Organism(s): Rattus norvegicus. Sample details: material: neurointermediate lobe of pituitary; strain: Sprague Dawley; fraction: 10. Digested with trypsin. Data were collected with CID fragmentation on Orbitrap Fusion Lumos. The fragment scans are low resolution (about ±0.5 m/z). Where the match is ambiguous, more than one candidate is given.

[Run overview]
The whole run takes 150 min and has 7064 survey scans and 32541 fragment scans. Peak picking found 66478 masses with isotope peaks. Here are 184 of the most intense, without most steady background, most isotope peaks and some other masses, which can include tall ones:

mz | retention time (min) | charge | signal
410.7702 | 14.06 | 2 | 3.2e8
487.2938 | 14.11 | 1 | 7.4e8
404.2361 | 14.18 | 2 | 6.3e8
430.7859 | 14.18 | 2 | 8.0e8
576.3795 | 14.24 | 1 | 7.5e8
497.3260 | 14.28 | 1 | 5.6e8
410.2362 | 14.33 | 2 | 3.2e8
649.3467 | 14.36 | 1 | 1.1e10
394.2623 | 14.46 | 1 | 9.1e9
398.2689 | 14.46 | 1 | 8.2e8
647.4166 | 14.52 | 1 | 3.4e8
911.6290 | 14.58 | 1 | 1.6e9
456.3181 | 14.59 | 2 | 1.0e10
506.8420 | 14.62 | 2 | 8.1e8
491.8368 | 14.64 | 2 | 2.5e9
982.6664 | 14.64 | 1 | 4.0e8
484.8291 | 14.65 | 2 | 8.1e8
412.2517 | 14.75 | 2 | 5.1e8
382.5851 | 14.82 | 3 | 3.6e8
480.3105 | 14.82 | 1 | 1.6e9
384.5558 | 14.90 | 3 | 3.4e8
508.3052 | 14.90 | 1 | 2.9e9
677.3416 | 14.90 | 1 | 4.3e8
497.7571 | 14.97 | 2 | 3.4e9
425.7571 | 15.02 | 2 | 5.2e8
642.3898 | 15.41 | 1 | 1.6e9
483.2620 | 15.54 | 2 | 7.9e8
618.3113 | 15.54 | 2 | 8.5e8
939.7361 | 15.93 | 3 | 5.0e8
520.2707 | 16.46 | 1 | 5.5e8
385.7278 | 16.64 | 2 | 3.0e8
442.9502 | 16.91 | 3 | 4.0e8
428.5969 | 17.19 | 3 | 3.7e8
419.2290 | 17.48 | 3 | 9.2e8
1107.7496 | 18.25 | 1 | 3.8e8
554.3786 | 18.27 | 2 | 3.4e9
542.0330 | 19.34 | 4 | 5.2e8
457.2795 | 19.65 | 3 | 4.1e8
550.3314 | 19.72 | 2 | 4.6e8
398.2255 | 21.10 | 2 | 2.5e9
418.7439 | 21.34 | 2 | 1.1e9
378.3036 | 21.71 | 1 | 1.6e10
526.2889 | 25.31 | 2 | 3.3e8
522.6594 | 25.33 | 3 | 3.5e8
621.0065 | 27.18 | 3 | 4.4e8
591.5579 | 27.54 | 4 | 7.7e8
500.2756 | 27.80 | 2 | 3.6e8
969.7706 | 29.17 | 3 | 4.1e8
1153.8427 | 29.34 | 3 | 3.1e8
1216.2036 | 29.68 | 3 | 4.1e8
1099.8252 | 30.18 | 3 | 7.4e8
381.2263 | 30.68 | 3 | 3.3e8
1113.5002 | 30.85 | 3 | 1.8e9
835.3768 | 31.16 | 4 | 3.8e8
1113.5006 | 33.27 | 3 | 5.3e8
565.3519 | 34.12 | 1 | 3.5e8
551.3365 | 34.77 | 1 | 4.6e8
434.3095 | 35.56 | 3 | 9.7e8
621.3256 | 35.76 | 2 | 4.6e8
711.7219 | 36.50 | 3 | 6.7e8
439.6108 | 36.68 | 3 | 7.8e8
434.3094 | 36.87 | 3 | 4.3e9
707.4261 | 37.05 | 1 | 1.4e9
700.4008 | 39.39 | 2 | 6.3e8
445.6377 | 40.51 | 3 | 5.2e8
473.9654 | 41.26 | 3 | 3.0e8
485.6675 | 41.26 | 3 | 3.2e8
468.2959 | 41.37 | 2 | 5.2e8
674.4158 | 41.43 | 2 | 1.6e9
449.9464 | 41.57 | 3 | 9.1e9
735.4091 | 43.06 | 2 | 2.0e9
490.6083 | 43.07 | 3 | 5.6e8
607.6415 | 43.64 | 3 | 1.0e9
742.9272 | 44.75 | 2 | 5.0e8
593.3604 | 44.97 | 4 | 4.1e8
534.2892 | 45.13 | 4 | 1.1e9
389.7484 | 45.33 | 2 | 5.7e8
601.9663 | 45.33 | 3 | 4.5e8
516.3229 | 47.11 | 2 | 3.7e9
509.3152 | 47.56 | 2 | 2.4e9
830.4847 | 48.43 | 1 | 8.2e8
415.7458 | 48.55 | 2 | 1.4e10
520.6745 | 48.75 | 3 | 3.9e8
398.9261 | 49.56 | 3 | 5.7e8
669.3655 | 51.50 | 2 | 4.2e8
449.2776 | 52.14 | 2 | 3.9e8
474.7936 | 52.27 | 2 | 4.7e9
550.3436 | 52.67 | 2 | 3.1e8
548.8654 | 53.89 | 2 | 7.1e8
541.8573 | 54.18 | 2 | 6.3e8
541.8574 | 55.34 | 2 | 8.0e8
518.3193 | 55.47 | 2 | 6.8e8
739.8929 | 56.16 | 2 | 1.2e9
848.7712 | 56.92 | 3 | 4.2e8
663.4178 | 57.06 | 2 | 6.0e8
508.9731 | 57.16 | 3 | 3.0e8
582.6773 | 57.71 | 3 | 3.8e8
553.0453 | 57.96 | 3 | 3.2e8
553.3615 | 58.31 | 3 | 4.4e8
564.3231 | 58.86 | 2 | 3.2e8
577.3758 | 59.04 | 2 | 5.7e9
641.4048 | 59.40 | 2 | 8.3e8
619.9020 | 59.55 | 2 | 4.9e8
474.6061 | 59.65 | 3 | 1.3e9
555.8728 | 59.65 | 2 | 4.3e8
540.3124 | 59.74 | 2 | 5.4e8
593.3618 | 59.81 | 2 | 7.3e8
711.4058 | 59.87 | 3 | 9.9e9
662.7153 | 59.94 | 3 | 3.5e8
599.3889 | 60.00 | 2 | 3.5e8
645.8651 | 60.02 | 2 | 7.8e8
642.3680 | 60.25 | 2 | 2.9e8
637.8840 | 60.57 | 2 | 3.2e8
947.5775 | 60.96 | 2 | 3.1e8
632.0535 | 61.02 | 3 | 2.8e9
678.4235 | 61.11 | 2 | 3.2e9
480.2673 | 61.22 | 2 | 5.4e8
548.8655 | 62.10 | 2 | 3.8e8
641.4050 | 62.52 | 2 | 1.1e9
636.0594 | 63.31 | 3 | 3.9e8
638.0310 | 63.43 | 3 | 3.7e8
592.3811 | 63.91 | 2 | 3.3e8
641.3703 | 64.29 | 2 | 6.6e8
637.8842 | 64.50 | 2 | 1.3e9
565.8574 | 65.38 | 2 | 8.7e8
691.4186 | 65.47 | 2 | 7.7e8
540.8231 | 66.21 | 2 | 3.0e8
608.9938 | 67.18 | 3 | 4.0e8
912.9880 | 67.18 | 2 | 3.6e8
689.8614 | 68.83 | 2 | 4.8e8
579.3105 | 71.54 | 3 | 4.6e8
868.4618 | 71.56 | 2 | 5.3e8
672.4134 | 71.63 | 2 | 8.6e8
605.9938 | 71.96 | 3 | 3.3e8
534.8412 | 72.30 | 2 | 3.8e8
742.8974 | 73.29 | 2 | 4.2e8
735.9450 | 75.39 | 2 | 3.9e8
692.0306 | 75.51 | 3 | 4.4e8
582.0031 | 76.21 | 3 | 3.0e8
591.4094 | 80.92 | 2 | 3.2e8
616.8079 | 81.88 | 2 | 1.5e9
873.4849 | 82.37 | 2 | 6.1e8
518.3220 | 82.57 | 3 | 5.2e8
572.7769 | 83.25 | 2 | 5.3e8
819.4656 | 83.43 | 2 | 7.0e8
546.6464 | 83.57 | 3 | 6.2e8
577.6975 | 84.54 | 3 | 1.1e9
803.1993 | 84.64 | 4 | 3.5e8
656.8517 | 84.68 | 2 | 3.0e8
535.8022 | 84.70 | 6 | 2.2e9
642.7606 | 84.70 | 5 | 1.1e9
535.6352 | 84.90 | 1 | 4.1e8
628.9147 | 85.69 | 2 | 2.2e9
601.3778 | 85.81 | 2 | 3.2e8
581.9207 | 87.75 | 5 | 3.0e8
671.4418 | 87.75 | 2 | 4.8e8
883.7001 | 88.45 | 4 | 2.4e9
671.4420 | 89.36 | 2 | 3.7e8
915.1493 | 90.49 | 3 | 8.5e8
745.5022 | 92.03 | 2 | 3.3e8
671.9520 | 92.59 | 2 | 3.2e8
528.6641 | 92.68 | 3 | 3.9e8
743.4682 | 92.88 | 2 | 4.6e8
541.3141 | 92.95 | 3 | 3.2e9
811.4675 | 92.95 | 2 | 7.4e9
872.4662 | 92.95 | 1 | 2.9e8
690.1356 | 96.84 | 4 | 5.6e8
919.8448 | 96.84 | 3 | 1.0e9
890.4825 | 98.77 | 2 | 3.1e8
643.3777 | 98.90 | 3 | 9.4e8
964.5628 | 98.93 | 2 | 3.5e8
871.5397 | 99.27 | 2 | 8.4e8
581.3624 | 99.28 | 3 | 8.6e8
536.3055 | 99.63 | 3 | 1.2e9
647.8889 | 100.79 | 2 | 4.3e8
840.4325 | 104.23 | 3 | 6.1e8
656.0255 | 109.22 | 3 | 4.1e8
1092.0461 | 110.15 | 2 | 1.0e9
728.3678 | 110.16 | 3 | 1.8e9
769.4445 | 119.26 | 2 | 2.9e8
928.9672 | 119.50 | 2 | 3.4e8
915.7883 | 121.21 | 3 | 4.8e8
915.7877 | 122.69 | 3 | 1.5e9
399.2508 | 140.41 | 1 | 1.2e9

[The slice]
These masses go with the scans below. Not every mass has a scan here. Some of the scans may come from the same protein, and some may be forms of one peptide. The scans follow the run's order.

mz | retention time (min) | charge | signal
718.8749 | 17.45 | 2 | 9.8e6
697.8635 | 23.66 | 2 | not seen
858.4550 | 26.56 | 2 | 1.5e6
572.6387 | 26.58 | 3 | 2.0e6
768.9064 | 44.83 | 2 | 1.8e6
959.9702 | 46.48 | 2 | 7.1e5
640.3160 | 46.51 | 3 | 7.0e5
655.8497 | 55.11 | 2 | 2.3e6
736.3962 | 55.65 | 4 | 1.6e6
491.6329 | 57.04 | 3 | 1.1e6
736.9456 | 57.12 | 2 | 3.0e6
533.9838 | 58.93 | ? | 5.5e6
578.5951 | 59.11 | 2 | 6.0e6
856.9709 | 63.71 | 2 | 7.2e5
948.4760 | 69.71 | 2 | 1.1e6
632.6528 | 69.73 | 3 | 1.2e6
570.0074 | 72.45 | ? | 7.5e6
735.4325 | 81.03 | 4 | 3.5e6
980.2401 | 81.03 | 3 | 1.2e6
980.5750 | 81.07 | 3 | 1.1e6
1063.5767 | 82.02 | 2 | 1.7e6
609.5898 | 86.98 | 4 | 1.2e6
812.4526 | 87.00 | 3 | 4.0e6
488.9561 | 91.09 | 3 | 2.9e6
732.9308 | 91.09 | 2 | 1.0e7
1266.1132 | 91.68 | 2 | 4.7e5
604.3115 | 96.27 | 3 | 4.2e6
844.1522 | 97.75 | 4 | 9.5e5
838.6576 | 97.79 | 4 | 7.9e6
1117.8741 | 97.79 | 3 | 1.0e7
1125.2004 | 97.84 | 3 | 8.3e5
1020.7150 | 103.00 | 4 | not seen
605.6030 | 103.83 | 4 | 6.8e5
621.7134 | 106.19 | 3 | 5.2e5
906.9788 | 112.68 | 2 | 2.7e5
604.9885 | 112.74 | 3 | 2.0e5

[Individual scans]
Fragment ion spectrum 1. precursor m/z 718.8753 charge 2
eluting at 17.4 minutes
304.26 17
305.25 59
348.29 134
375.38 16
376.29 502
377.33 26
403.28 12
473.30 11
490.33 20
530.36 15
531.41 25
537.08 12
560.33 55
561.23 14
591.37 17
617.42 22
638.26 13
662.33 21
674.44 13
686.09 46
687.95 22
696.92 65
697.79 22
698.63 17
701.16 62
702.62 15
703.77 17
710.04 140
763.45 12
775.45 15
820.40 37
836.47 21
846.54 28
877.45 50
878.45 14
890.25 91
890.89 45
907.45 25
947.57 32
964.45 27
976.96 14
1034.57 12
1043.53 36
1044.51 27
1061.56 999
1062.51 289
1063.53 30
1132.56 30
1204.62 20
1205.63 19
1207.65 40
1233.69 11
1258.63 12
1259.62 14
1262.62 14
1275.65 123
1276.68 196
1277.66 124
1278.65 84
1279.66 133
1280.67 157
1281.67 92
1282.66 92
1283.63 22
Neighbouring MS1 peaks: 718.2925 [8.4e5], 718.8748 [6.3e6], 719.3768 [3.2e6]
Peak annotations: 348.29 = a1; 376.29 = b1; 377.33 = b1 iso1; 490.33 = y6; 531.41 = y13^2+; 617.42 = b4; 662.33 = y8; 710.04 = precursor-H2O^2+; 820.40 = y10; 846.54 = b7; 907.45 = y11; 947.57 = b8; 964.45 = y12; 1043.53 = y13-H2O; 1061.56 = y13; 1062.51 = y13 iso1
Match: [TMTpro]-APGSGTATSGGGGR [near certain, 99%]
Protein: Protocadherin-16 (Dchs1, D4ACX8)

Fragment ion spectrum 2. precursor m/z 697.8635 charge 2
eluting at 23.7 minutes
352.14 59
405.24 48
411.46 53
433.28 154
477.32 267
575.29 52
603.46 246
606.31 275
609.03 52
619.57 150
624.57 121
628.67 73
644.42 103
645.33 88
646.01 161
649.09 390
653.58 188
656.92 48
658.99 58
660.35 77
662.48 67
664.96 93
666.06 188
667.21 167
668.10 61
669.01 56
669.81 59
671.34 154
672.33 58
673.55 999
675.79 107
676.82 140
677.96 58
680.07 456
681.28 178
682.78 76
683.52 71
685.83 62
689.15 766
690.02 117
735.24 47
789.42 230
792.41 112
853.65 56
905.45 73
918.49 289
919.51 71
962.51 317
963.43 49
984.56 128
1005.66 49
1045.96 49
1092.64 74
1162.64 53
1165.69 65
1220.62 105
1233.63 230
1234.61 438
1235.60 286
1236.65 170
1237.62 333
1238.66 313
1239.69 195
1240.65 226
Peak annotations: 405.24 = a1; 433.28 = b1; 477.32 = y4; 603.46 = b3; 606.31 = y5; 660.35 = b4; 689.15 = precursor-H2O^2+; 735.24 = y6; 789.42 = b5; 792.41 = y7; 905.45 = y8; 918.49 = b6; 919.51 = b6 iso1; 962.51 = y9; 963.43 = y9 iso1; 1005.66 = b7; 1092.64 = b8; 1220.62 = b9
Match: [TMTpro]-QGLGEESSQR [near certain, 99%]
Protein: Proline-rich coiled-coil 2B (Prrc2b, D3ZZ51)

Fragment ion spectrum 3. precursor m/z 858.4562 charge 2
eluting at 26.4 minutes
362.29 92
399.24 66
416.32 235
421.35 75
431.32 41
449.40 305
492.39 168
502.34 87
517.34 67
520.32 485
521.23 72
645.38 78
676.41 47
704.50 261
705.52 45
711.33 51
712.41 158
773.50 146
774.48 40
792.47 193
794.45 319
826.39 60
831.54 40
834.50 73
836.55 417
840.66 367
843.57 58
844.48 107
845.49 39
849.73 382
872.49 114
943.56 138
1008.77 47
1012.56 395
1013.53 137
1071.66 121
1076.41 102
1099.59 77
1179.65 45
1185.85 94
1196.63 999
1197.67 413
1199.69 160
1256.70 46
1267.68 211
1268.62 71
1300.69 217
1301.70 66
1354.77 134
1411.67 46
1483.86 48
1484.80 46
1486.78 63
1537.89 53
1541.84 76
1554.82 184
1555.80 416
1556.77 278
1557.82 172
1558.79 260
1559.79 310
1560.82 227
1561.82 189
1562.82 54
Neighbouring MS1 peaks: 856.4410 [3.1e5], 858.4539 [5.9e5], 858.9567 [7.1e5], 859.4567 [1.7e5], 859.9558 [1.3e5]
Peak annotations: 362.29 = b1; 399.24 = y4-NH3; 416.32 = y4; 421.35 = a2; 431.32 = b2-H2O; 449.40 = b2; 492.39 = a3; 502.34 = b3-H2O; 517.34 = y5; 520.32 = b3; 521.23 = b3 iso1; 645.38 = y6; 676.41 = a5; 704.50 = b5; 705.52 = b5 iso1; 773.50 = y7 or a6; 826.39 = y8-H2O; 844.48 = y8; 845.49 = y8 iso1; 849.73 = precursor-H2O^2+; 872.49 = b7; 943.56 = b8; 1012.56 = y10; 1013.53 = y10 iso1; 1071.66 = b9; 1099.59 = y11; 1179.65 = y12-NH3; 1196.63 = y12; 1197.67 = y12 iso1; 1199.69 = b10; 1267.68 = y13; 1268.62 = y13 iso1; 1300.69 = b11; 1301.70 = b11 iso1; 1354.77 = y14; 1541.84 = b14
Match: [TMTpro]-GSAPSPAAQQTPGSR [near certain, 99%]
Protein: Two pore calcium channel protein 1 (Tpcn1, Q9WTN5)

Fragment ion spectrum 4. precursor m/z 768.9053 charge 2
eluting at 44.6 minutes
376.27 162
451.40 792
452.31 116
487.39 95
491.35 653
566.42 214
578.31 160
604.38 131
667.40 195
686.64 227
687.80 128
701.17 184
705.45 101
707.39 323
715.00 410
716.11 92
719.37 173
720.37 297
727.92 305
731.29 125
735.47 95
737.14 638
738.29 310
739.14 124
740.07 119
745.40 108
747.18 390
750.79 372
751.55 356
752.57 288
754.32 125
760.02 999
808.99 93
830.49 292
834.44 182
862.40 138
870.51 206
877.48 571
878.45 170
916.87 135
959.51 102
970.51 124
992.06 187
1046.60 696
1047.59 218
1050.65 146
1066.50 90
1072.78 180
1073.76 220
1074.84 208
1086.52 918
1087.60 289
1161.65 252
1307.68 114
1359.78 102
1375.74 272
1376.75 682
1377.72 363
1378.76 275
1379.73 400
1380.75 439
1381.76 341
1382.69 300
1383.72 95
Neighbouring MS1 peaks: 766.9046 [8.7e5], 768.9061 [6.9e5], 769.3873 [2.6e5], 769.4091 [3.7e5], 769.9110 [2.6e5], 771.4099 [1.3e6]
Peak annotations: 376.27 = b1; 451.40 = y1; 452.31 = y1 iso1; 491.35 = b2; 566.42 = y2; 578.31 = b3; 667.40 = y3; 707.39 = b4; 760.02 = precursor-H2O^2+; 830.49 = y4; 870.51 = b5; 959.51 = y5; 1046.60 = y6; 1047.59 = y6 iso1; 1086.52 = b7; 1087.60 = b7 iso1; 1161.65 = y7
Match: [TMTpro]-ADSEYTDK[TMTpro] [near certain, 99%]
Protein: receptor protein-tyrosine kinase (Ephb2, F1MAJ0)

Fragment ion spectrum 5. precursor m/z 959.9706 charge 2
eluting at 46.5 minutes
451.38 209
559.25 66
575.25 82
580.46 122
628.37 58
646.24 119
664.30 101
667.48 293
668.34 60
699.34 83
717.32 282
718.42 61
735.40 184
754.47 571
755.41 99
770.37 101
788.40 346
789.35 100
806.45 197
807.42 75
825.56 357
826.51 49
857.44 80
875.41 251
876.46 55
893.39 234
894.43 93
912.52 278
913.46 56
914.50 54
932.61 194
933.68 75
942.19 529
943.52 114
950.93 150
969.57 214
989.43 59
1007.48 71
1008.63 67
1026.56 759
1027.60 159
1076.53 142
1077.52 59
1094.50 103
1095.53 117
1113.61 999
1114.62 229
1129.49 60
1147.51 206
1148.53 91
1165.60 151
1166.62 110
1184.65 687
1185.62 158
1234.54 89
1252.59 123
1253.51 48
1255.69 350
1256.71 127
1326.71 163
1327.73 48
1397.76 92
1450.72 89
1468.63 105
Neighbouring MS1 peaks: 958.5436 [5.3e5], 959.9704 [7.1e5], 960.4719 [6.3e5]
Peak annotations: 451.38 = y1; 575.25 = b6-H2O; 580.46 = y2; 628.37 = y11^2+; 646.24 = b7-H2O; 664.30 = b7; 667.48 = y3; 668.34 = y3 iso1; 699.34 = y13^2+; 717.32 = b8-H2O; 718.42 = b8-H2O iso1; 735.40 = b8; 754.47 = y4; 755.41 = y4 iso1; 788.40 = b9-H2O; 789.35 = b9-H2O iso1; 806.45 = b9; 825.56 = y5; 826.51 = y5 iso1; 875.41 = b10-H2O; 893.39 = b10; 894.43 = b10 iso1; 912.52 = y6; 913.46 = y6 iso1; 950.93 = precursor-H2O^2+; 969.57 = y7; 989.43 = b12-H2O; 1007.48 = b12; 1026.56 = y8; 1027.60 = y8 iso1; 1076.53 = b13-H2O; 1094.50 = b13; 1113.61 = y9; 1114.62 = y9 iso1; 1147.51 = b14-H2O; 1148.53 = b14-H2O iso1; 1165.60 = b14; 1184.65 = y10; 1185.62 = y10 iso1; 1234.54 = b15-H2O; 1252.59 = b15; 1253.51 = b15 iso1; 1255.69 = y11; 1256.71 = y11 iso1; 1326.71 = y12; 1327.73 = y12 iso1; 1397.76 = y13; 1450.72 = b17-H2O; 1468.63 = b17
Match: GTSFEAAAASGGSASSEK[TMTpro] [near certain, 99%]
Protein: Electron transfer flavoprotein subunit alpha, mitochondrial (Etfa, P13803)

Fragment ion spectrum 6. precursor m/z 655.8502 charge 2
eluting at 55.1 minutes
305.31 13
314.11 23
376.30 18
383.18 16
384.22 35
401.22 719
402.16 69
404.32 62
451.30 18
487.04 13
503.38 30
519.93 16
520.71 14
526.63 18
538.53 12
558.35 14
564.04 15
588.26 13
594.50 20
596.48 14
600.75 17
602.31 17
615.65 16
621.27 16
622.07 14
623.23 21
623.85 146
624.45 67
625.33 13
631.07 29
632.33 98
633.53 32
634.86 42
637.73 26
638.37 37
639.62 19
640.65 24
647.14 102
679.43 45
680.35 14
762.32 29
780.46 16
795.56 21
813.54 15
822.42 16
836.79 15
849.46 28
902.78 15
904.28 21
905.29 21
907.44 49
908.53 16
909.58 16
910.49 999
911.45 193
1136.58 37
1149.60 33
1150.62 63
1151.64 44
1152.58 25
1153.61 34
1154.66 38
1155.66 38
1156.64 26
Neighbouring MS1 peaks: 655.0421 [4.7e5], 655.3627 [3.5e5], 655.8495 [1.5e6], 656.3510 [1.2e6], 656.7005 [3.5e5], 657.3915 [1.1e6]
Peak annotations: 384.22 = y3-NH3; 401.22 = y3; 402.16 = y3 iso1; 404.32 = b1; 503.38 = b2; 632.33 = b3; 633.53 = b3 iso1; 647.14 = precursor-H2O^2+; 679.43 = y5; 680.35 = y5 iso1; 795.56 = b4; 907.44 = y7; 908.53 = y7 iso1; 910.49 = b5; 911.45 = b5 iso1; 1136.58 = b7
Match: [TMTpro]-VVEYDPER [near certain, 99%]
Protein: H/ACA ribonucleoprotein complex subunit DKC1 (Dkc1, P40615)

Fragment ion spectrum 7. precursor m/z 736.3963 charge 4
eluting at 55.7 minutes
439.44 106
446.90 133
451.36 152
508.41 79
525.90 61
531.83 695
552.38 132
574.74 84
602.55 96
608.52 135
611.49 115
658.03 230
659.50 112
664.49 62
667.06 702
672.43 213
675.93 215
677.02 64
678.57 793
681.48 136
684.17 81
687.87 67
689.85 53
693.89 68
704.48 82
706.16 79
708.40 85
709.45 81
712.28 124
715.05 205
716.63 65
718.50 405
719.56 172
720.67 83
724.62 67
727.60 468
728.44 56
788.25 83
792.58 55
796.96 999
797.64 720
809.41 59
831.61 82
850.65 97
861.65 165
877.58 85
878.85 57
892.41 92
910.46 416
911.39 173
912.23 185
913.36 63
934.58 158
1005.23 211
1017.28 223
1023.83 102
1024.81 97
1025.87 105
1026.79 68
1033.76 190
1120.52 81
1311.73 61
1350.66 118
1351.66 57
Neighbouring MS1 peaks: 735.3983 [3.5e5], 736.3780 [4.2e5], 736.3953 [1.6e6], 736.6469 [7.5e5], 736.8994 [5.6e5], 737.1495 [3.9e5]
Peak annotations: 439.44 = y5^2+; 451.36 = y1; 552.38 = y2; 574.74 = y10^3+; 602.55 = b11-H2O^2+ or y11-H2O^3+; 608.52 = y11^3+; 611.49 = b11^2+; 667.06 = b12-H2O^2+; 675.93 = b12^2+; 678.57 = y13^3+; 681.48 = y3; 684.17 = y7^2+; 708.40 = b6; 712.28 = y14^3+; 724.62 = b13^2+; 796.96 = y9^2+; 809.41 = b7; 831.61 = b20^3+; 861.65 = y10^2+; 877.58 = y5; 892.41 = b8-H2O; 910.46 = b8; 911.39 = b8 iso1; 912.23 = y11^2+; 934.58 = y6; 1005.23 = b15^2+; 1017.28 = y13^2+; 1033.76 = b16^2+; 1120.52 = b10; 1350.66 = b12; 1351.66 = b12 iso1
Match: HTEPNETTPLTEPEK[TMTpro]GPVETK[TMTpro] [near certain, 99%]
Protein: Neural cell adhesion molecule 1 (Ncam1, P13596)

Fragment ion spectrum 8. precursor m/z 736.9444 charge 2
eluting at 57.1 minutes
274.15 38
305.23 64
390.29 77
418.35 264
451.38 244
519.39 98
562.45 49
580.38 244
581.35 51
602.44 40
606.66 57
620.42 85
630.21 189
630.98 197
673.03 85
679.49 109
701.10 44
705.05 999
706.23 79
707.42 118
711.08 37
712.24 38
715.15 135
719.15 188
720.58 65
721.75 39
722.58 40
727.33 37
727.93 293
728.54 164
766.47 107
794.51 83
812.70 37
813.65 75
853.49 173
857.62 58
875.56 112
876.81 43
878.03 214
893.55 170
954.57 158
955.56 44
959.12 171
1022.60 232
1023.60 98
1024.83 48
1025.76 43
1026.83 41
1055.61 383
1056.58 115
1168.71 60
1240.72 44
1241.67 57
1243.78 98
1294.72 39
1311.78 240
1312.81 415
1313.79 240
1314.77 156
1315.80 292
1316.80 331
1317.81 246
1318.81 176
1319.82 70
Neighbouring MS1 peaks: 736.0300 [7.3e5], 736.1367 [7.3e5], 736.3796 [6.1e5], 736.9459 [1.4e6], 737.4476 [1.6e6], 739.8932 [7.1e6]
Peak annotations: 390.29 = a1; 418.35 = b1; 451.38 = y1; 519.39 = b2; 562.45 = y2-H2O; 580.38 = y2; 581.35 = y2 iso1; 602.44 = b3-H2O; 620.42 = b3; 679.49 = y3; 707.42 = b4; 727.93 = precursor-H2O^2+; 766.47 = y4; 794.51 = b5; 853.49 = y5; 875.56 = b6-H2O; 893.55 = b6; 954.57 = y6; 955.56 = y6 iso1; 1022.60 = b7; 1023.60 = b7 iso1; 1055.61 = y7; 1056.58 = y7 iso1
Match: [TMTpro]-LTTSSVEK[TMTpro] [near certain, 99%]
Protein: Microtubule-associated protein 1B (Map1b, P15205)

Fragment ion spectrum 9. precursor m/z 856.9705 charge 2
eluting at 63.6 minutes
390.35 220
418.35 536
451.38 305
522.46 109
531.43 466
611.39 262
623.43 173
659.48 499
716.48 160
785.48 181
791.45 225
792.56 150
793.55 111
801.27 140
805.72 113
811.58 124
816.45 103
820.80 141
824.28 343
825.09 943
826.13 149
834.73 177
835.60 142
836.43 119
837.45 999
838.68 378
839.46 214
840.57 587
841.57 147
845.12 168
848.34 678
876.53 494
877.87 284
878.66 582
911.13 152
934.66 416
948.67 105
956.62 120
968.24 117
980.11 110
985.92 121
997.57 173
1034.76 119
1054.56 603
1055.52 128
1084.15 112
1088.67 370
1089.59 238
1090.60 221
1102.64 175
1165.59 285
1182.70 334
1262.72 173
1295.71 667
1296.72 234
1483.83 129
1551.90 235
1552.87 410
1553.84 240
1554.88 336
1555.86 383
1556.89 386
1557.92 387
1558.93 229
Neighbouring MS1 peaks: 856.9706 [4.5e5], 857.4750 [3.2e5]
Peak annotations: 390.35 = a1; 418.35 = b1; 451.38 = y1; 531.43 = b2; 611.39 = y2; 659.48 = b3; 716.48 = b4; 837.45 = y4; 848.34 = precursor-H2O^2+; 876.53 = b5; 956.62 = b6-NH3; 997.57 = y5; 1054.56 = y6; 1055.52 = y6 iso1; 1102.64 = b7; 1165.59 = y7-NH3; 1182.70 = y7; 1262.72 = b8; 1295.71 = y8; 1296.72 = y8 iso1
Match: [TMTpro]-IIQGC[Carbamidomethyl]PEC[Carbamidomethyl]K[TMTpro] [near certain, 99%]
Protein: Glycoprotein hormones alpha chain (Cga, P11962)

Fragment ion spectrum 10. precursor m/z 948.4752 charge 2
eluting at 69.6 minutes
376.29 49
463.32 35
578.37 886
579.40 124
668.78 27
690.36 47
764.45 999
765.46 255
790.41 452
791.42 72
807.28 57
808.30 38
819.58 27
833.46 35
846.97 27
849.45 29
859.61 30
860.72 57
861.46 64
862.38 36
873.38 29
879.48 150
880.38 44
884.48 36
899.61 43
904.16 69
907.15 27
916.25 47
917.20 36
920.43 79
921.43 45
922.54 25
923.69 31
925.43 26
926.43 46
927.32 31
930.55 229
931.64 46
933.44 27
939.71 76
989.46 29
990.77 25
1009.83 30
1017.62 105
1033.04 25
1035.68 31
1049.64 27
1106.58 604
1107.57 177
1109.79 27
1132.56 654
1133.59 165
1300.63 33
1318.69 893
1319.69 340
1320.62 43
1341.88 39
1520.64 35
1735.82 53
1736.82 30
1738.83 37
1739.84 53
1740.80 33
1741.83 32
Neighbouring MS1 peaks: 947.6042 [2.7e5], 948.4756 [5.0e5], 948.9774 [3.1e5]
Peak annotations: 376.29 = b1; 463.32 = b2; 578.37 = b3; 579.40 = y4; 690.36 = y5-NH3; 764.45 = y6; 765.46 = y6 iso1; 790.41 = b5; 791.42 = b5 iso1; 819.58 = a6; 861.46 = y7-H2O; 879.48 = y7; 880.38 = y7 iso1; 1017.62 = b8; 1049.64 = y9; 1106.58 = y10; 1107.57 = y10 iso1; 1132.56 = b9; 1133.59 = b9 iso1; 1318.69 = y12; 1319.69 = y12 iso1
Match: [TMTpro]-ASDPDGGLN[Deamidated]GQLQYR [near certain, 99%]
Protein: Protocadherin-16 (Dchs1, D4ACX8)

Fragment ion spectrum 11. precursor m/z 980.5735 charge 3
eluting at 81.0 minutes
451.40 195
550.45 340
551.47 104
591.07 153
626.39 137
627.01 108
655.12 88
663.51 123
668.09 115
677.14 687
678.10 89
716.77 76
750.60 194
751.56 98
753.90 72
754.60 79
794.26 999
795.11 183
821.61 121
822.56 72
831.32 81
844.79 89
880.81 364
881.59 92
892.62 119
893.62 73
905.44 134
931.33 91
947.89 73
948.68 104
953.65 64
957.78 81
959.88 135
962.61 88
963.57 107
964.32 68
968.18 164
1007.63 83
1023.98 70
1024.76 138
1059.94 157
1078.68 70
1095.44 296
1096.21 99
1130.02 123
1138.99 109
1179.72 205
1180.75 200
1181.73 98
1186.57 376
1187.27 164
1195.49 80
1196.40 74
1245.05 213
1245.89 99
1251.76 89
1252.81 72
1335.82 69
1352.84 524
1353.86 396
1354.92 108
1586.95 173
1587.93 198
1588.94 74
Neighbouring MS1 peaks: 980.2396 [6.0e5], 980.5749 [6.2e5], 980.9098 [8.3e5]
Peak annotations: 451.40 = y1; 550.45 = y2; 551.47 = y2 iso1; 591.07 = b6^2+; 626.39 = b7^2+; 663.51 = y3; 677.14 = b8^2+; 750.60 = y4; 751.56 = y4 iso1; 753.90 = b10^2+; 794.26 = y14^2+; 821.61 = y5; 822.56 = y5 iso1; 831.32 = b12^2+; 844.79 = y15^2+; 880.81 = b13^2+; 892.62 = y6; 893.62 = y6 iso1; 931.33 = b14^2+; 957.78 = b15-H2O^2+; 962.61 = b4-H2O; 963.57 = b4-NH3; 1007.63 = y7; 1023.98 = b16^2+; 1059.94 = b17^2+; 1078.68 = y8; 1095.44 = b18^2+; 1138.99 = b19^2+; 1179.72 = y9; 1195.49 = b20^2+; 1245.05 = b21^2+; 1251.76 = b7; 1252.81 = b7 iso1; 1352.84 = b8; 1353.86 = b8 iso1; 1586.95 = y14; 1587.93 = y14 iso1
Match: [TMTpro]-K[TMTpro]ATAAEATPGPGVTADAASIVK[TMTpro] as its M+1 isotope [near certain, 99%]
Protein: H/ACA ribonucleoprotein complex subunit DKC1 (Dkc1, P40615)

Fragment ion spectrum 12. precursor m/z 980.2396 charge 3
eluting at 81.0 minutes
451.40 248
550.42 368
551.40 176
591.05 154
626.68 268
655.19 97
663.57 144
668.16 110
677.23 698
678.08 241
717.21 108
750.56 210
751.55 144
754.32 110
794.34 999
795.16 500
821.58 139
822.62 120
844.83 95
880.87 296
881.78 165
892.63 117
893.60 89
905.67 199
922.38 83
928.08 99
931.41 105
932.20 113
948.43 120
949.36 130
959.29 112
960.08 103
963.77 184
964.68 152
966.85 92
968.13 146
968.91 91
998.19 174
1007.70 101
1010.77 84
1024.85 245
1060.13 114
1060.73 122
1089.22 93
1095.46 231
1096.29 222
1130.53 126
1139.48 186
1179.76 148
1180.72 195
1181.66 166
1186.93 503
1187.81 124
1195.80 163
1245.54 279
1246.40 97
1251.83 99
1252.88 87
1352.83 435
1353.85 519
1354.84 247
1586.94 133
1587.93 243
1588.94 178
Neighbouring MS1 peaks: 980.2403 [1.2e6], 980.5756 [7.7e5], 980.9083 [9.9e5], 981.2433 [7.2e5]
Peak annotations: 451.40 = y1; 550.42 = y2; 551.40 = y2 iso1; 591.05 = b6^2+; 626.68 = b7^2+; 663.57 = y3; 677.23 = b8^2+; 717.21 = y12^2+; 750.56 = y4; 794.34 = y14^2+; 821.58 = y5; 844.83 = y15^2+; 880.87 = b13^2+; 892.63 = y6; 931.41 = b14^2+; 966.85 = b15^2+; 1007.70 = y7; 1095.46 = b18^2+; 1179.76 = y9; 1180.72 = b6; 1181.66 = b6 iso1; 1251.83 = b7; 1252.88 = b7 iso1; 1352.83 = b8; 1586.94 = y14
Match: [TMTpro]-K[TMTpro]ATAAEATPGPGVTADAASIVK[TMTpro] [near certain, 99%]
Protein: H/ACA ribonucleoprotein complex subunit DKC1 (Dkc1, P40615)

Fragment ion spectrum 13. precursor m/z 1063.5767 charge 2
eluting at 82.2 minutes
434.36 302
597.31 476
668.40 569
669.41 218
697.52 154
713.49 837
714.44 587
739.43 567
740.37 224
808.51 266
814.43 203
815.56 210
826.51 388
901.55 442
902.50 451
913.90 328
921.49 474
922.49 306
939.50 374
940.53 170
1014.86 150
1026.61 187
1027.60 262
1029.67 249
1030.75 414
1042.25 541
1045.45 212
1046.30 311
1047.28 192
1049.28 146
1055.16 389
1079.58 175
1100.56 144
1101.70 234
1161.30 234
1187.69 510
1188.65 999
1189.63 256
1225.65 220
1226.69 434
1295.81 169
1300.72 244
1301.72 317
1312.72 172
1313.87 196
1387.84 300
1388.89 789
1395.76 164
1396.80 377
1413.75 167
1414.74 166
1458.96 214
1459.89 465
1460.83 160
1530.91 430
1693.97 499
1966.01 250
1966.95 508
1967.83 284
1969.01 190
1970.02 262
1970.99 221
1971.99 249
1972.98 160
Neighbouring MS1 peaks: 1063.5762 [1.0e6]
Peak annotations: 434.36 = b1; 597.31 = b2; 668.40 = b3; 669.41 = b3 iso1; 713.49 = y7; 739.43 = b4; 740.37 = b4 iso1; 808.51 = b5-H2O; 814.43 = y8; 826.51 = b5; 901.55 = y9; 921.49 = b6-H2O; 922.49 = b6-H2O iso1; 939.50 = b6; 940.53 = b6 iso1; 1026.61 = b7; 1029.67 = y10; 1079.58 = b8-H2O; 1100.56 = y11; 1187.69 = y12; 1225.65 = b9; 1300.72 = y13; 1312.72 = b10; 1387.84 = y14; 1395.76 = b11-H2O; 1413.75 = b11; 1414.74 = b11 iso1; 1458.96 = y15
Match: [TMTpro]-EYAASLSAQSTPGTAVLR [near certain, 99%]
Protein: Protocadherin-16 (Dchs1, D4ACX8)

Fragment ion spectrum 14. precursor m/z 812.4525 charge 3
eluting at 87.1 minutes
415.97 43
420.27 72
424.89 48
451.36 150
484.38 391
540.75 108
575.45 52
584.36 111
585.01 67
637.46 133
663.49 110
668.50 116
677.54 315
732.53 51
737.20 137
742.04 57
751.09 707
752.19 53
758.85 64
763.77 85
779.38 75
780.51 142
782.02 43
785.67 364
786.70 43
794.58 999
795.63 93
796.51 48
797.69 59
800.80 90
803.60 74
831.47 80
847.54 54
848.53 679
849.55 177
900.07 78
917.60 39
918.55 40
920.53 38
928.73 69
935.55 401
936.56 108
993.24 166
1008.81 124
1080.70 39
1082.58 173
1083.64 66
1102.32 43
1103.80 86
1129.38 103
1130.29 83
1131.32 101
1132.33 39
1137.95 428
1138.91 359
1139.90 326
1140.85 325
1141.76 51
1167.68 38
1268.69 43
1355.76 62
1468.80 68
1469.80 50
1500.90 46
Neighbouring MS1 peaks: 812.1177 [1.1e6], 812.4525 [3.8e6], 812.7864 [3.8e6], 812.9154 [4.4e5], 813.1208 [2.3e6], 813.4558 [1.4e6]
Peak annotations: 420.27 = b1; 424.89 = y5^2+; 451.36 = y1; 484.38 = b3^2+; 540.75 = b4^2+; 584.36 = b5^2+; 637.46 = y3; 668.50 = b6-H2O^2+; 677.54 = b6^2+; 742.04 = b7-H2O^2+; 751.09 = b7^2+; 785.67 = b8-H2O^2+; 794.58 = b8^2+; 831.47 = y5-NH3; 848.53 = y5; 849.55 = y5 iso1; 900.07 = b10^2+; 917.60 = y6-H2O; 918.55 = y6-NH3; 928.73 = b11^2+; 935.55 = y6; 936.56 = y6 iso1; 993.24 = b12^2+; 1008.81 = y12^2+; 1080.70 = b4; 1082.58 = y7; 1083.64 = y7 iso1; 1167.68 = b5; 1268.69 = y8; 1355.76 = y9; 1468.80 = y10; 1469.80 = y10 iso1; 1500.90 = b7
Match: [TMTpro]-DK[TMTpro]DISWFSPNGEK[TMTpro] [near certain, 99%]
Protein: Neural cell adhesion molecule 1 (Ncam1, P13596)

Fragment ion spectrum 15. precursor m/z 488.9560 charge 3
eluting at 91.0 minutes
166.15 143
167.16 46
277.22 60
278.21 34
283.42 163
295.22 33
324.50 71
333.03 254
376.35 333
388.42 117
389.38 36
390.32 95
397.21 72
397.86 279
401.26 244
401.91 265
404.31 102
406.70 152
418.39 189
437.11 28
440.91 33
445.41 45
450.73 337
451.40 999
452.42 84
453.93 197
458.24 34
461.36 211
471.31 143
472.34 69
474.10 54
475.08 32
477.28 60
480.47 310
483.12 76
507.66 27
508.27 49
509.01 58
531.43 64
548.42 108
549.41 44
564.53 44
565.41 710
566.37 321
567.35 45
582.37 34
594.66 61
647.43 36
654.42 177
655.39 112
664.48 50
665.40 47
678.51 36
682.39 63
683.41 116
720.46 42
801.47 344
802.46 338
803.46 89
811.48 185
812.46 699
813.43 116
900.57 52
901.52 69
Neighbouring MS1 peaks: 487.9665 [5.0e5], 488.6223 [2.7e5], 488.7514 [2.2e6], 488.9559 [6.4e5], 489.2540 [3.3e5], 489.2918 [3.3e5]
Peak annotations: 283.42 = y2^2+; 333.03 = y3^2+; 376.35 = b1; 401.26 = b4^2+; 406.70 = y4^2+; 450.73 = b5^2+; 451.40 = y1; 452.42 = y1 iso1; 548.42 = y2-NH3; 549.41 = y2-NH3 iso1; 565.41 = y2; 566.37 = y2 iso1; 647.43 = y3-NH3; 654.42 = b3; 664.48 = y3; 801.47 = b4; 811.48 = y4; 900.57 = b5
Match: [TMTpro]-AFMFVNK[TMTpro] [near certain, 99%]
Protein: Spartin (Spart, E9PT90)

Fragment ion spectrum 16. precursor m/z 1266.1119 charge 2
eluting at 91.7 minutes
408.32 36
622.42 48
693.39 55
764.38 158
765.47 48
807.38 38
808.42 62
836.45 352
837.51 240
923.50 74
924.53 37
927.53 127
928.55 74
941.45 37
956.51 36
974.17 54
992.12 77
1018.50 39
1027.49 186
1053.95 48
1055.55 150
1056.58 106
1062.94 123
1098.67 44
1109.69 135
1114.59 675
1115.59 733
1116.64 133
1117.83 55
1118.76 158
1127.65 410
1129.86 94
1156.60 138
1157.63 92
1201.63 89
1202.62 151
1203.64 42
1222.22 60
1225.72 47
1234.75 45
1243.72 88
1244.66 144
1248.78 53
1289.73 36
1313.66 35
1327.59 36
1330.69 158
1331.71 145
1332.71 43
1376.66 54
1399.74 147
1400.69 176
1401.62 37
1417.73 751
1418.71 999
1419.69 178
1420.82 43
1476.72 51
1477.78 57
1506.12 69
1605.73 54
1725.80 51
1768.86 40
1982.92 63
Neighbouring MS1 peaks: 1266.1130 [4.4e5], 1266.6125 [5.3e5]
Peak annotations: 408.32 = y3; 622.42 = b3; 693.39 = b4; 764.38 = b5; 765.47 = b5 iso1; 807.38 = y8; 927.53 = b6; 928.55 = b6 iso1; 1027.49 = a7; 1055.55 = b7; 1056.58 = b7 iso1; 1114.59 = y11; 1156.60 = b8; 1157.63 = b8 iso1; 1201.63 = y12; 1225.72 = b9-H2O; 1243.72 = b9; 1313.66 = b10-NH3; 1330.69 = b10; 1331.71 = b10 iso1; 1399.74 = b11-H2O; 1400.69 = b11-NH3; 1401.62 = b11-NH3 iso1; 1417.73 = b11; 1476.72 = y15; 1477.78 = y15 iso1
Match: [TMTpro]-ESTAAYQTSSSPPIDAAAAEPY [near certain, 99%]
Protein: Microtubule-associated protein 1B (Map1b, P15205)

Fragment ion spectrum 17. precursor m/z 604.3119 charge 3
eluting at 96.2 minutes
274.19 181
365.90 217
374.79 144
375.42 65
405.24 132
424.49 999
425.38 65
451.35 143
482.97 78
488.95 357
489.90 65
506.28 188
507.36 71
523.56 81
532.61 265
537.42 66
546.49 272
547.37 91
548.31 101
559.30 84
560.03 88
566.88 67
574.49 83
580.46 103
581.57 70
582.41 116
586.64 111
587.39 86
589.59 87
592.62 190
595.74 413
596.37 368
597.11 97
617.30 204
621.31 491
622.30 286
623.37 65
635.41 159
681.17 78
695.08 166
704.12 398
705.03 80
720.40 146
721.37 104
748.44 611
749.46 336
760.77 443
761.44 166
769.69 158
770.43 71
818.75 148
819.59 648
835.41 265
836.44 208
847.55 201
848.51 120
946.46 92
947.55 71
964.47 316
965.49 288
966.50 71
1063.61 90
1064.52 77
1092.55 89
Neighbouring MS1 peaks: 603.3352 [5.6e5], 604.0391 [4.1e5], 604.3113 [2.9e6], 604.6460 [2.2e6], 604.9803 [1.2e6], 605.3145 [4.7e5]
Peak annotations: 274.19 = y2; 405.24 = y3; 424.49 = b5^2+; 482.97 = y8^2+; 488.95 = b6^2+; 506.28 = y4; 507.36 = y4 iso1; 532.61 = y9^2+; 537.42 = b7-H2O^2+; 546.49 = b7^2+; 548.31 = b2; 595.74 = b8^2+; 617.30 = b3-H2O; 621.31 = y5; 635.41 = b3; 695.08 = b10-H2O^2+; 704.12 = b10^2+; 720.40 = y6; 748.44 = b4; 749.46 = b4 iso1; 769.69 = b11^2+; 835.41 = y7; 847.55 = b5; 848.51 = b5 iso1; 946.46 = y8-H2O; 964.47 = y8; 1063.61 = y9; 1064.52 = y9 iso1
Match: [TMTpro]-DQSLVEDVDTMVR [near certain, 99%]
Protein: Putative phospholipase B-like 2 (Plbd2, Q4QQW8)

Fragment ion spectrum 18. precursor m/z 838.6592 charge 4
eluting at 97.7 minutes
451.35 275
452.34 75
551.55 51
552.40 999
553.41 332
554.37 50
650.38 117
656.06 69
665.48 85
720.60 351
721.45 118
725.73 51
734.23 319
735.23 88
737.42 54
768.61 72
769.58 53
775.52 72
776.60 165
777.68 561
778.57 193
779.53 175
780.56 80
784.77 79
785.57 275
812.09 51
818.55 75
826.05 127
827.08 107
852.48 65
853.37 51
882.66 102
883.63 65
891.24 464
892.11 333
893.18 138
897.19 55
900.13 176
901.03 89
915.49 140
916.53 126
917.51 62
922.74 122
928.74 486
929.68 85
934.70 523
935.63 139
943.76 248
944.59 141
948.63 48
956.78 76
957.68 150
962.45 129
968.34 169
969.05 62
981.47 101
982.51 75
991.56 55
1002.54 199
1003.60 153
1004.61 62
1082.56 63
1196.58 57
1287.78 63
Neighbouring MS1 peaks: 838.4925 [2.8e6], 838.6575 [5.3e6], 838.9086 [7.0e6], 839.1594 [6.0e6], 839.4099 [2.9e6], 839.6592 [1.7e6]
Peak annotations: 451.35 = y1; 452.34 = y1 iso1; 552.40 = y2; 553.41 = y2 iso1; 650.38 = b3; 665.48 = y3; 720.60 = b10^2+; 734.23 = y10^2+; 737.42 = b4; 777.68 = y11^2+; 852.48 = b5; 891.24 = b13-H2O^2+; 900.13 = b13^2+; 934.70 = b14-H2O^2+; 943.76 = b14^2+; 981.47 = b6; 982.51 = b6 iso1; 1082.56 = b7; 1196.58 = b8
Match: [TMTpro]-DVMSDETNNEETESPSQEFVNITK[TMTpro] [near certain, 99%]
Protein: Microtubule-associated protein 1B (Map1b, P15205)

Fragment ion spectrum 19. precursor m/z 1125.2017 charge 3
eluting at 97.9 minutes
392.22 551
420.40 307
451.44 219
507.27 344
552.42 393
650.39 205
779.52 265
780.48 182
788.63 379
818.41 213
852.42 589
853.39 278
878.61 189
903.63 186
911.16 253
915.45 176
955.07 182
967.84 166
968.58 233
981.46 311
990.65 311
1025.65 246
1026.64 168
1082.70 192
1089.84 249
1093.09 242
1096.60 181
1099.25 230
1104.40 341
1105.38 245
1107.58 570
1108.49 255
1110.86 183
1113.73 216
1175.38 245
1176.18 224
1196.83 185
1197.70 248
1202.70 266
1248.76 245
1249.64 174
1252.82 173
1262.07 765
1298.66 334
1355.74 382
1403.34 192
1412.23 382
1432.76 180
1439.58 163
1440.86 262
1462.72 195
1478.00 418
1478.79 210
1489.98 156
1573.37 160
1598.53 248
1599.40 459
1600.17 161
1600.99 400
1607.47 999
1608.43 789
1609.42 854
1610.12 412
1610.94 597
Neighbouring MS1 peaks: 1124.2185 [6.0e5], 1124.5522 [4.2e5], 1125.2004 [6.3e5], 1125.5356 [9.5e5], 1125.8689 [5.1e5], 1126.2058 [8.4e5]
Compared with scan 18, the neutral mass is about 21.98 Da heavier. Recurring here: that scan's b3, b5, b6, y1 and y2. Moved by the same mass, divided by the ion's charge: scan 18's y11^2+ to 788.63.
Peak annotations: 392.22 = a1; 420.40 = b1; 451.44 = y1; 552.42 = y2; 650.39 = b3; 779.52 = y4; 788.63 = y11^2+; 852.42 = b5; 853.39 = b5 iso1; 878.61 = y5; 903.63 = y13^2+; 967.84 = y14^2+; 981.46 = b6; 1025.65 = y6; 1026.64 = y6 iso1; 1089.84 = y16^2+; 1175.38 = b18^2+; 1248.76 = b19^2+; 1252.82 = y19-H2O^2+; 1262.07 = y19^2+; 1439.58 = b10; 1478.00 = y23^2+
Match: [TMTpro]-DVMSDETNNEETESPSQEFVNITK[TMTpro], carrying a sodium ion in place of a proton (+21.982 Da) at an undetermined site [very likely, 90%]
Protein: Microtubule-associated protein 1B (Map1b, P15205)

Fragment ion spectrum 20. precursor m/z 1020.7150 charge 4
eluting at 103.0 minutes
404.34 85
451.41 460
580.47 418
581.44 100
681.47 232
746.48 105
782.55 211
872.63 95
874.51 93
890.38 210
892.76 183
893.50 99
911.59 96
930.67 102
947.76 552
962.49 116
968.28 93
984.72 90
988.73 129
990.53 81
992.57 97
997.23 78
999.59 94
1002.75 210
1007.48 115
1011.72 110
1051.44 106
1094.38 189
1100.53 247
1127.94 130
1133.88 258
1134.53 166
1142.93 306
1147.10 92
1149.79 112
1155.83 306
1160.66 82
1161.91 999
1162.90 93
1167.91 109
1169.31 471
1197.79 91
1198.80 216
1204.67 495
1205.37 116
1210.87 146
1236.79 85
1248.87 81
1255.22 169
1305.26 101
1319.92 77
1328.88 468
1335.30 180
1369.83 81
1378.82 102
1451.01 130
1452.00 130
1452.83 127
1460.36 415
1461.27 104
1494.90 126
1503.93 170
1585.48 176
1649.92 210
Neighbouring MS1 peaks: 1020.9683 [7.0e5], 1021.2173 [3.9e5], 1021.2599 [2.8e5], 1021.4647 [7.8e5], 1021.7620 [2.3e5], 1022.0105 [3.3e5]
Peak annotations: 451.41 = y1; 580.47 = y2; 581.44 = y2 iso1; 681.47 = y3; 782.55 = y4; 872.63 = y12^2+; 874.51 = b5; 911.59 = y5; 984.72 = b16-H2O^2+; 1169.31 = b19^2+; 1197.79 = b20^2+; 1255.22 = b21^2+; 1335.30 = y21^2+ or b22^2+; 1369.83 = b23-H2O^2+; 1378.82 = b23^2+; 1460.36 = b24^2+; 1494.90 = b25-H2O^2+; 1503.93 = b25^2+; 1585.48 = b26^2+; 1649.92 = b27^2+
Match: [TMTpro]-LLDDISN[Deamidated]GYDDTEDGGHTLGDC[Carbamidomethyl]SYSYETTEK[TMTpro] [likely, 75%]
Protein: Microtubule-associated protein 1B (Map1b, P15205), if the peptide is right

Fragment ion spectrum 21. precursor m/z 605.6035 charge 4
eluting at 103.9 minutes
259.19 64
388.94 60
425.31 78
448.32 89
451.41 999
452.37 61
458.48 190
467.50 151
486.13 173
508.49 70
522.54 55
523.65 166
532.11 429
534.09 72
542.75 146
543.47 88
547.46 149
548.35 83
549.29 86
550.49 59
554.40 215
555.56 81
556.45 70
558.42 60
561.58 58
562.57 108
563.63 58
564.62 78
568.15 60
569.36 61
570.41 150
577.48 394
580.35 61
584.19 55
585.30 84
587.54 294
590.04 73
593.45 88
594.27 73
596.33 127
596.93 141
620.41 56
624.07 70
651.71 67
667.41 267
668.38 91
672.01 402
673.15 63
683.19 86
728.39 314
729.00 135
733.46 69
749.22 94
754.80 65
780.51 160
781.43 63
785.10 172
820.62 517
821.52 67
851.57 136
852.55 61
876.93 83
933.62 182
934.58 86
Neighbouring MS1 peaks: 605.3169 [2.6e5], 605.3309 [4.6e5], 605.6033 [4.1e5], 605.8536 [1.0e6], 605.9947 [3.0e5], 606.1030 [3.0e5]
Peak annotations: 425.31 = y3; 554.40 = y4; 555.56 = y4 iso1; 667.41 = y5; 672.01 = b6^2+; 728.39 = b7^2+; 780.51 = y6; 781.43 = y6 iso1; 785.10 = b8^2+; 820.62 = b9^2+; 851.57 = y7; 852.55 = y7 iso1; 876.93 = b10^2+; 933.62 = b11^2+
Match: [TMTpro]-EMSK[TMTpro]EELLAILELHR [near certain, 99%]
Protein: Two pore calcium channel protein 1 (Tpcn1, Q9WTN5)

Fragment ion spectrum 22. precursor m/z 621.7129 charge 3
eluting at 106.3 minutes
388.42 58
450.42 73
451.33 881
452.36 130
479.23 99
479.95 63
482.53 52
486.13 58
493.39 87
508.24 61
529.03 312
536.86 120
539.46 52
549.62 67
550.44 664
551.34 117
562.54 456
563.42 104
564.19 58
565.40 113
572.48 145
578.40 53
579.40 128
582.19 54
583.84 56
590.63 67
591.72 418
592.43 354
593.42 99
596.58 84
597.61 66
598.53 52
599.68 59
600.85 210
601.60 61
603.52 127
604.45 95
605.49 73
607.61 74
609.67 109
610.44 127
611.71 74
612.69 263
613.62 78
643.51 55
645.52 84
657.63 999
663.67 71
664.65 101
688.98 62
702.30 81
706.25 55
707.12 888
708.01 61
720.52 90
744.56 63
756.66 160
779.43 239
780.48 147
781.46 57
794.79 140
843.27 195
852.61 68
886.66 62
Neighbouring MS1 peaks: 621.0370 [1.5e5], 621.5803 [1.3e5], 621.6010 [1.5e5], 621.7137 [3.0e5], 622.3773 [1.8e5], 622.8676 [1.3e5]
Peak annotations: 451.33 = y1; 452.36 = y1 iso1; 479.23 = b5^2+; 529.03 = b6^2+; 550.44 = y2; 551.34 = y2 iso1; 572.48 = b7^2+; 591.72 = y8^2+ or b8-H2O^2+; 600.85 = b8^2+; 645.52 = y3-H2O; 657.63 = b9^2+; 707.12 = b10^2+; 720.52 = y4
Match: [TMTpro]-TFQYIVSGIVK[TMTpro] [near certain, 98%]
Protein: Neutral ceramidase (Asah2, Q91XT9)

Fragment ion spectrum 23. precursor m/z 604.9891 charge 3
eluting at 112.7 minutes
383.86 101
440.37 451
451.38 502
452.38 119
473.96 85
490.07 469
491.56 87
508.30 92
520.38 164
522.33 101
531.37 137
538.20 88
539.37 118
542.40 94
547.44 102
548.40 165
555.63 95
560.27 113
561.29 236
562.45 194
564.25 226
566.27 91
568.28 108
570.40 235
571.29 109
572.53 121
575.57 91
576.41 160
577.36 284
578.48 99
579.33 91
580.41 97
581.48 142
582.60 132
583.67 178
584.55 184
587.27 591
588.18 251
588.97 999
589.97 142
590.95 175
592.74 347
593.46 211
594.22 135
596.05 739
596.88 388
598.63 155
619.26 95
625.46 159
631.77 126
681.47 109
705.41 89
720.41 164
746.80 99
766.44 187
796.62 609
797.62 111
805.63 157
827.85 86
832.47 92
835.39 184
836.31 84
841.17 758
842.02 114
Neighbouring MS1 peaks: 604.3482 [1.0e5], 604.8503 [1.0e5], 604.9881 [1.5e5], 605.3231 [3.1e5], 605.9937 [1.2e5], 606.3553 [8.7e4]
Peak annotations: 547.44 = b7^2+; 564.25 = y5; 619.26 = b3; 625.46 = b9^2+; 720.41 = y7; 766.44 = b4; 796.62 = b12-H2O^2+; 805.63 = b12^2+; 835.39 = y8; 836.31 = y8 iso1; 841.17 = b13^2+
Match: [TMTpro]-VSQFLVDGVC[Carbamidomethyl]TVAN [very likely, 85%]
Protein: Spartin (Spart, E9PT90)

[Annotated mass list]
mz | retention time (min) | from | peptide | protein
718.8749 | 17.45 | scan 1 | [TMTpro]-APGSGTATSGGGGR | Dchs1
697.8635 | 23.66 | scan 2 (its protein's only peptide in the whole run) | [TMTpro]-QGLGEESSQR | Prrc2b (rests on one peptide)
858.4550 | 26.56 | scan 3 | [TMTpro]-GSAPSPAAQQTPGSR | Tpcn1
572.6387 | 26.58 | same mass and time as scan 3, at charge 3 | [TMTpro]-GSAPSPAAQQTPGSR | Tpcn1
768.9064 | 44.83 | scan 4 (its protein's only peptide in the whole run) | [TMTpro]-ADSEYTDK[TMTpro] | Ephb2 (rests on one peptide)
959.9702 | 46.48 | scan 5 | GTSFEAAAASGGSASSEK[TMTpro] | Etfa
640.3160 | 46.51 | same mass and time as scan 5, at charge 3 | GTSFEAAAASGGSASSEK[TMTpro] | Etfa
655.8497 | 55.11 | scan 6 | [TMTpro]-VVEYDPER | Dkc1
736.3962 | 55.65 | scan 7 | HTEPNETTPLTEPEK[TMTpro]GPVETK[TMTpro] | Ncam1
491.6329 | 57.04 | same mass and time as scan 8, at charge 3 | [TMTpro]-LTTSSVEK[TMTpro] | Map1b
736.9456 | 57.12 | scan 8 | [TMTpro]-LTTSSVEK[TMTpro] | Map1b
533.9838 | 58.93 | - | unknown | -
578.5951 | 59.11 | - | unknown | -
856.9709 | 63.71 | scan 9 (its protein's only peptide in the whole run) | [TMTpro]-IIQGC[Carbamidomethyl]PEC[Carbamidomethyl]K[TMTpro] | Cga (rests on one peptide)
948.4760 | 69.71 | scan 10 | [TMTpro]-ASDPDGGLN[Deamidated]GQLQYR | Dchs1
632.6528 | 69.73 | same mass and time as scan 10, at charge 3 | [TMTpro]-ASDPDGGLN[Deamidated]GQLQYR | Dchs1
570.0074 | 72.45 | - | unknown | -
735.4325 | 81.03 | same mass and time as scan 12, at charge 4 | [TMTpro]-K[TMTpro]ATAAEATPGPGVTADAASIVK[TMTpro] | Dkc1
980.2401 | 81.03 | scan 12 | [TMTpro]-K[TMTpro]ATAAEATPGPGVTADAASIVK[TMTpro] | Dkc1
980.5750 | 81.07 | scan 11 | [TMTpro]-K[TMTpro]ATAAEATPGPGVTADAASIVK[TMTpro] as its M+1 isotope | Dkc1
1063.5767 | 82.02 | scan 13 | [TMTpro]-EYAASLSAQSTPGTAVLR | Dchs1
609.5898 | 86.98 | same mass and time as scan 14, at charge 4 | [TMTpro]-DK[TMTpro]DISWFSPNGEK[TMTpro] | Ncam1
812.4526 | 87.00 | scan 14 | [TMTpro]-DK[TMTpro]DISWFSPNGEK[TMTpro] | Ncam1
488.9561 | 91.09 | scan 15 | [TMTpro]-AFMFVNK[TMTpro] | Spart
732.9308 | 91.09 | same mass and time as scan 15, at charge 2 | [TMTpro]-AFMFVNK[TMTpro] | Spart
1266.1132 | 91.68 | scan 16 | [TMTpro]-ESTAAYQTSSSPPIDAAAAEPY | Map1b
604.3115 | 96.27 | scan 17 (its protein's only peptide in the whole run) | [TMTpro]-DQSLVEDVDTMVR | Plbd2 (rests on one peptide)
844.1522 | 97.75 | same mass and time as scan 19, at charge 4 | [TMTpro]-DVMSDETNNEETESPSQEFVNITK[TMTpro] with a sodium ion in place of a proton (+21.982 Da); the site is not settled | Map1b
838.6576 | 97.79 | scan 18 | [TMTpro]-DVMSDETNNEETESPSQEFVNITK[TMTpro] | Map1b
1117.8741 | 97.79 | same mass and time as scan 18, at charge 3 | [TMTpro]-DVMSDETNNEETESPSQEFVNITK[TMTpro] | Map1b
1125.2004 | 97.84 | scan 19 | [TMTpro]-DVMSDETNNEETESPSQEFVNITK[TMTpro] with a sodium ion in place of a proton (+21.982 Da) (unlocalised) | Map1b
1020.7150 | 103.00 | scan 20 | [TMTpro]-LLDDISN[Deamidated]GYDDTEDGGHTLGDC[Carbamidomethyl]SYSYETTEK[TMTpro] (uncertain) | Map1b, if the peptide is right
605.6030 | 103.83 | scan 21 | [TMTpro]-EMSK[TMTpro]EELLAILELHR | Tpcn1
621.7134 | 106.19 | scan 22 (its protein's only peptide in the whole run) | [TMTpro]-TFQYIVSGIVK[TMTpro] | Asah2 (rests on one peptide)
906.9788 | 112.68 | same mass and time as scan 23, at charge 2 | [TMTpro]-VSQFLVDGVC[Carbamidomethyl]TVAN | Spart
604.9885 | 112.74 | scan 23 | [TMTpro]-VSQFLVDGVC[Carbamidomethyl]TVAN | Spart

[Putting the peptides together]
- Scans 1, 10 and 13: 3 peptides of Protocadherin-16 (Dchs1, D4ACX8). These scans cover residues 683-700, 1767-1781 and 2869-2882 of its 3291 residues.
- Scans 3 and 21: 2 peptides of Two pore calcium channel protein 1 (Tpcn1, Q9WTN5). These scans cover residues 715-729 and 796-810 of its 817 residues.
- Scans 6, 11 and 12: 2 peptides of H/ACA ribonucleoprotein complex subunit DKC1 (Dkc1, P40615). These scans cover residues 205-212 and 426-447 of its 509 residues.
- Scans 7 and 14: 2 peptides of Neural cell adhesion molecule 1 (Ncam1, P13596). These scans cover residues 49-61 and 806-826 of its 858 residues.
- Scans 8, 16, 18 and 19: 3 peptides of Microtubule-associated protein 1B (Map1b, P15205). These scans cover residues 1135-1158, 1802-1823 and 1844-1851 of its 2461 residues. Scan 20 may belong here too.
- Scans 15 and 23: 2 peptides of Spartin (Spart, E9PT90). These scans cover residues 31-37 and 505-518 of its 682 residues.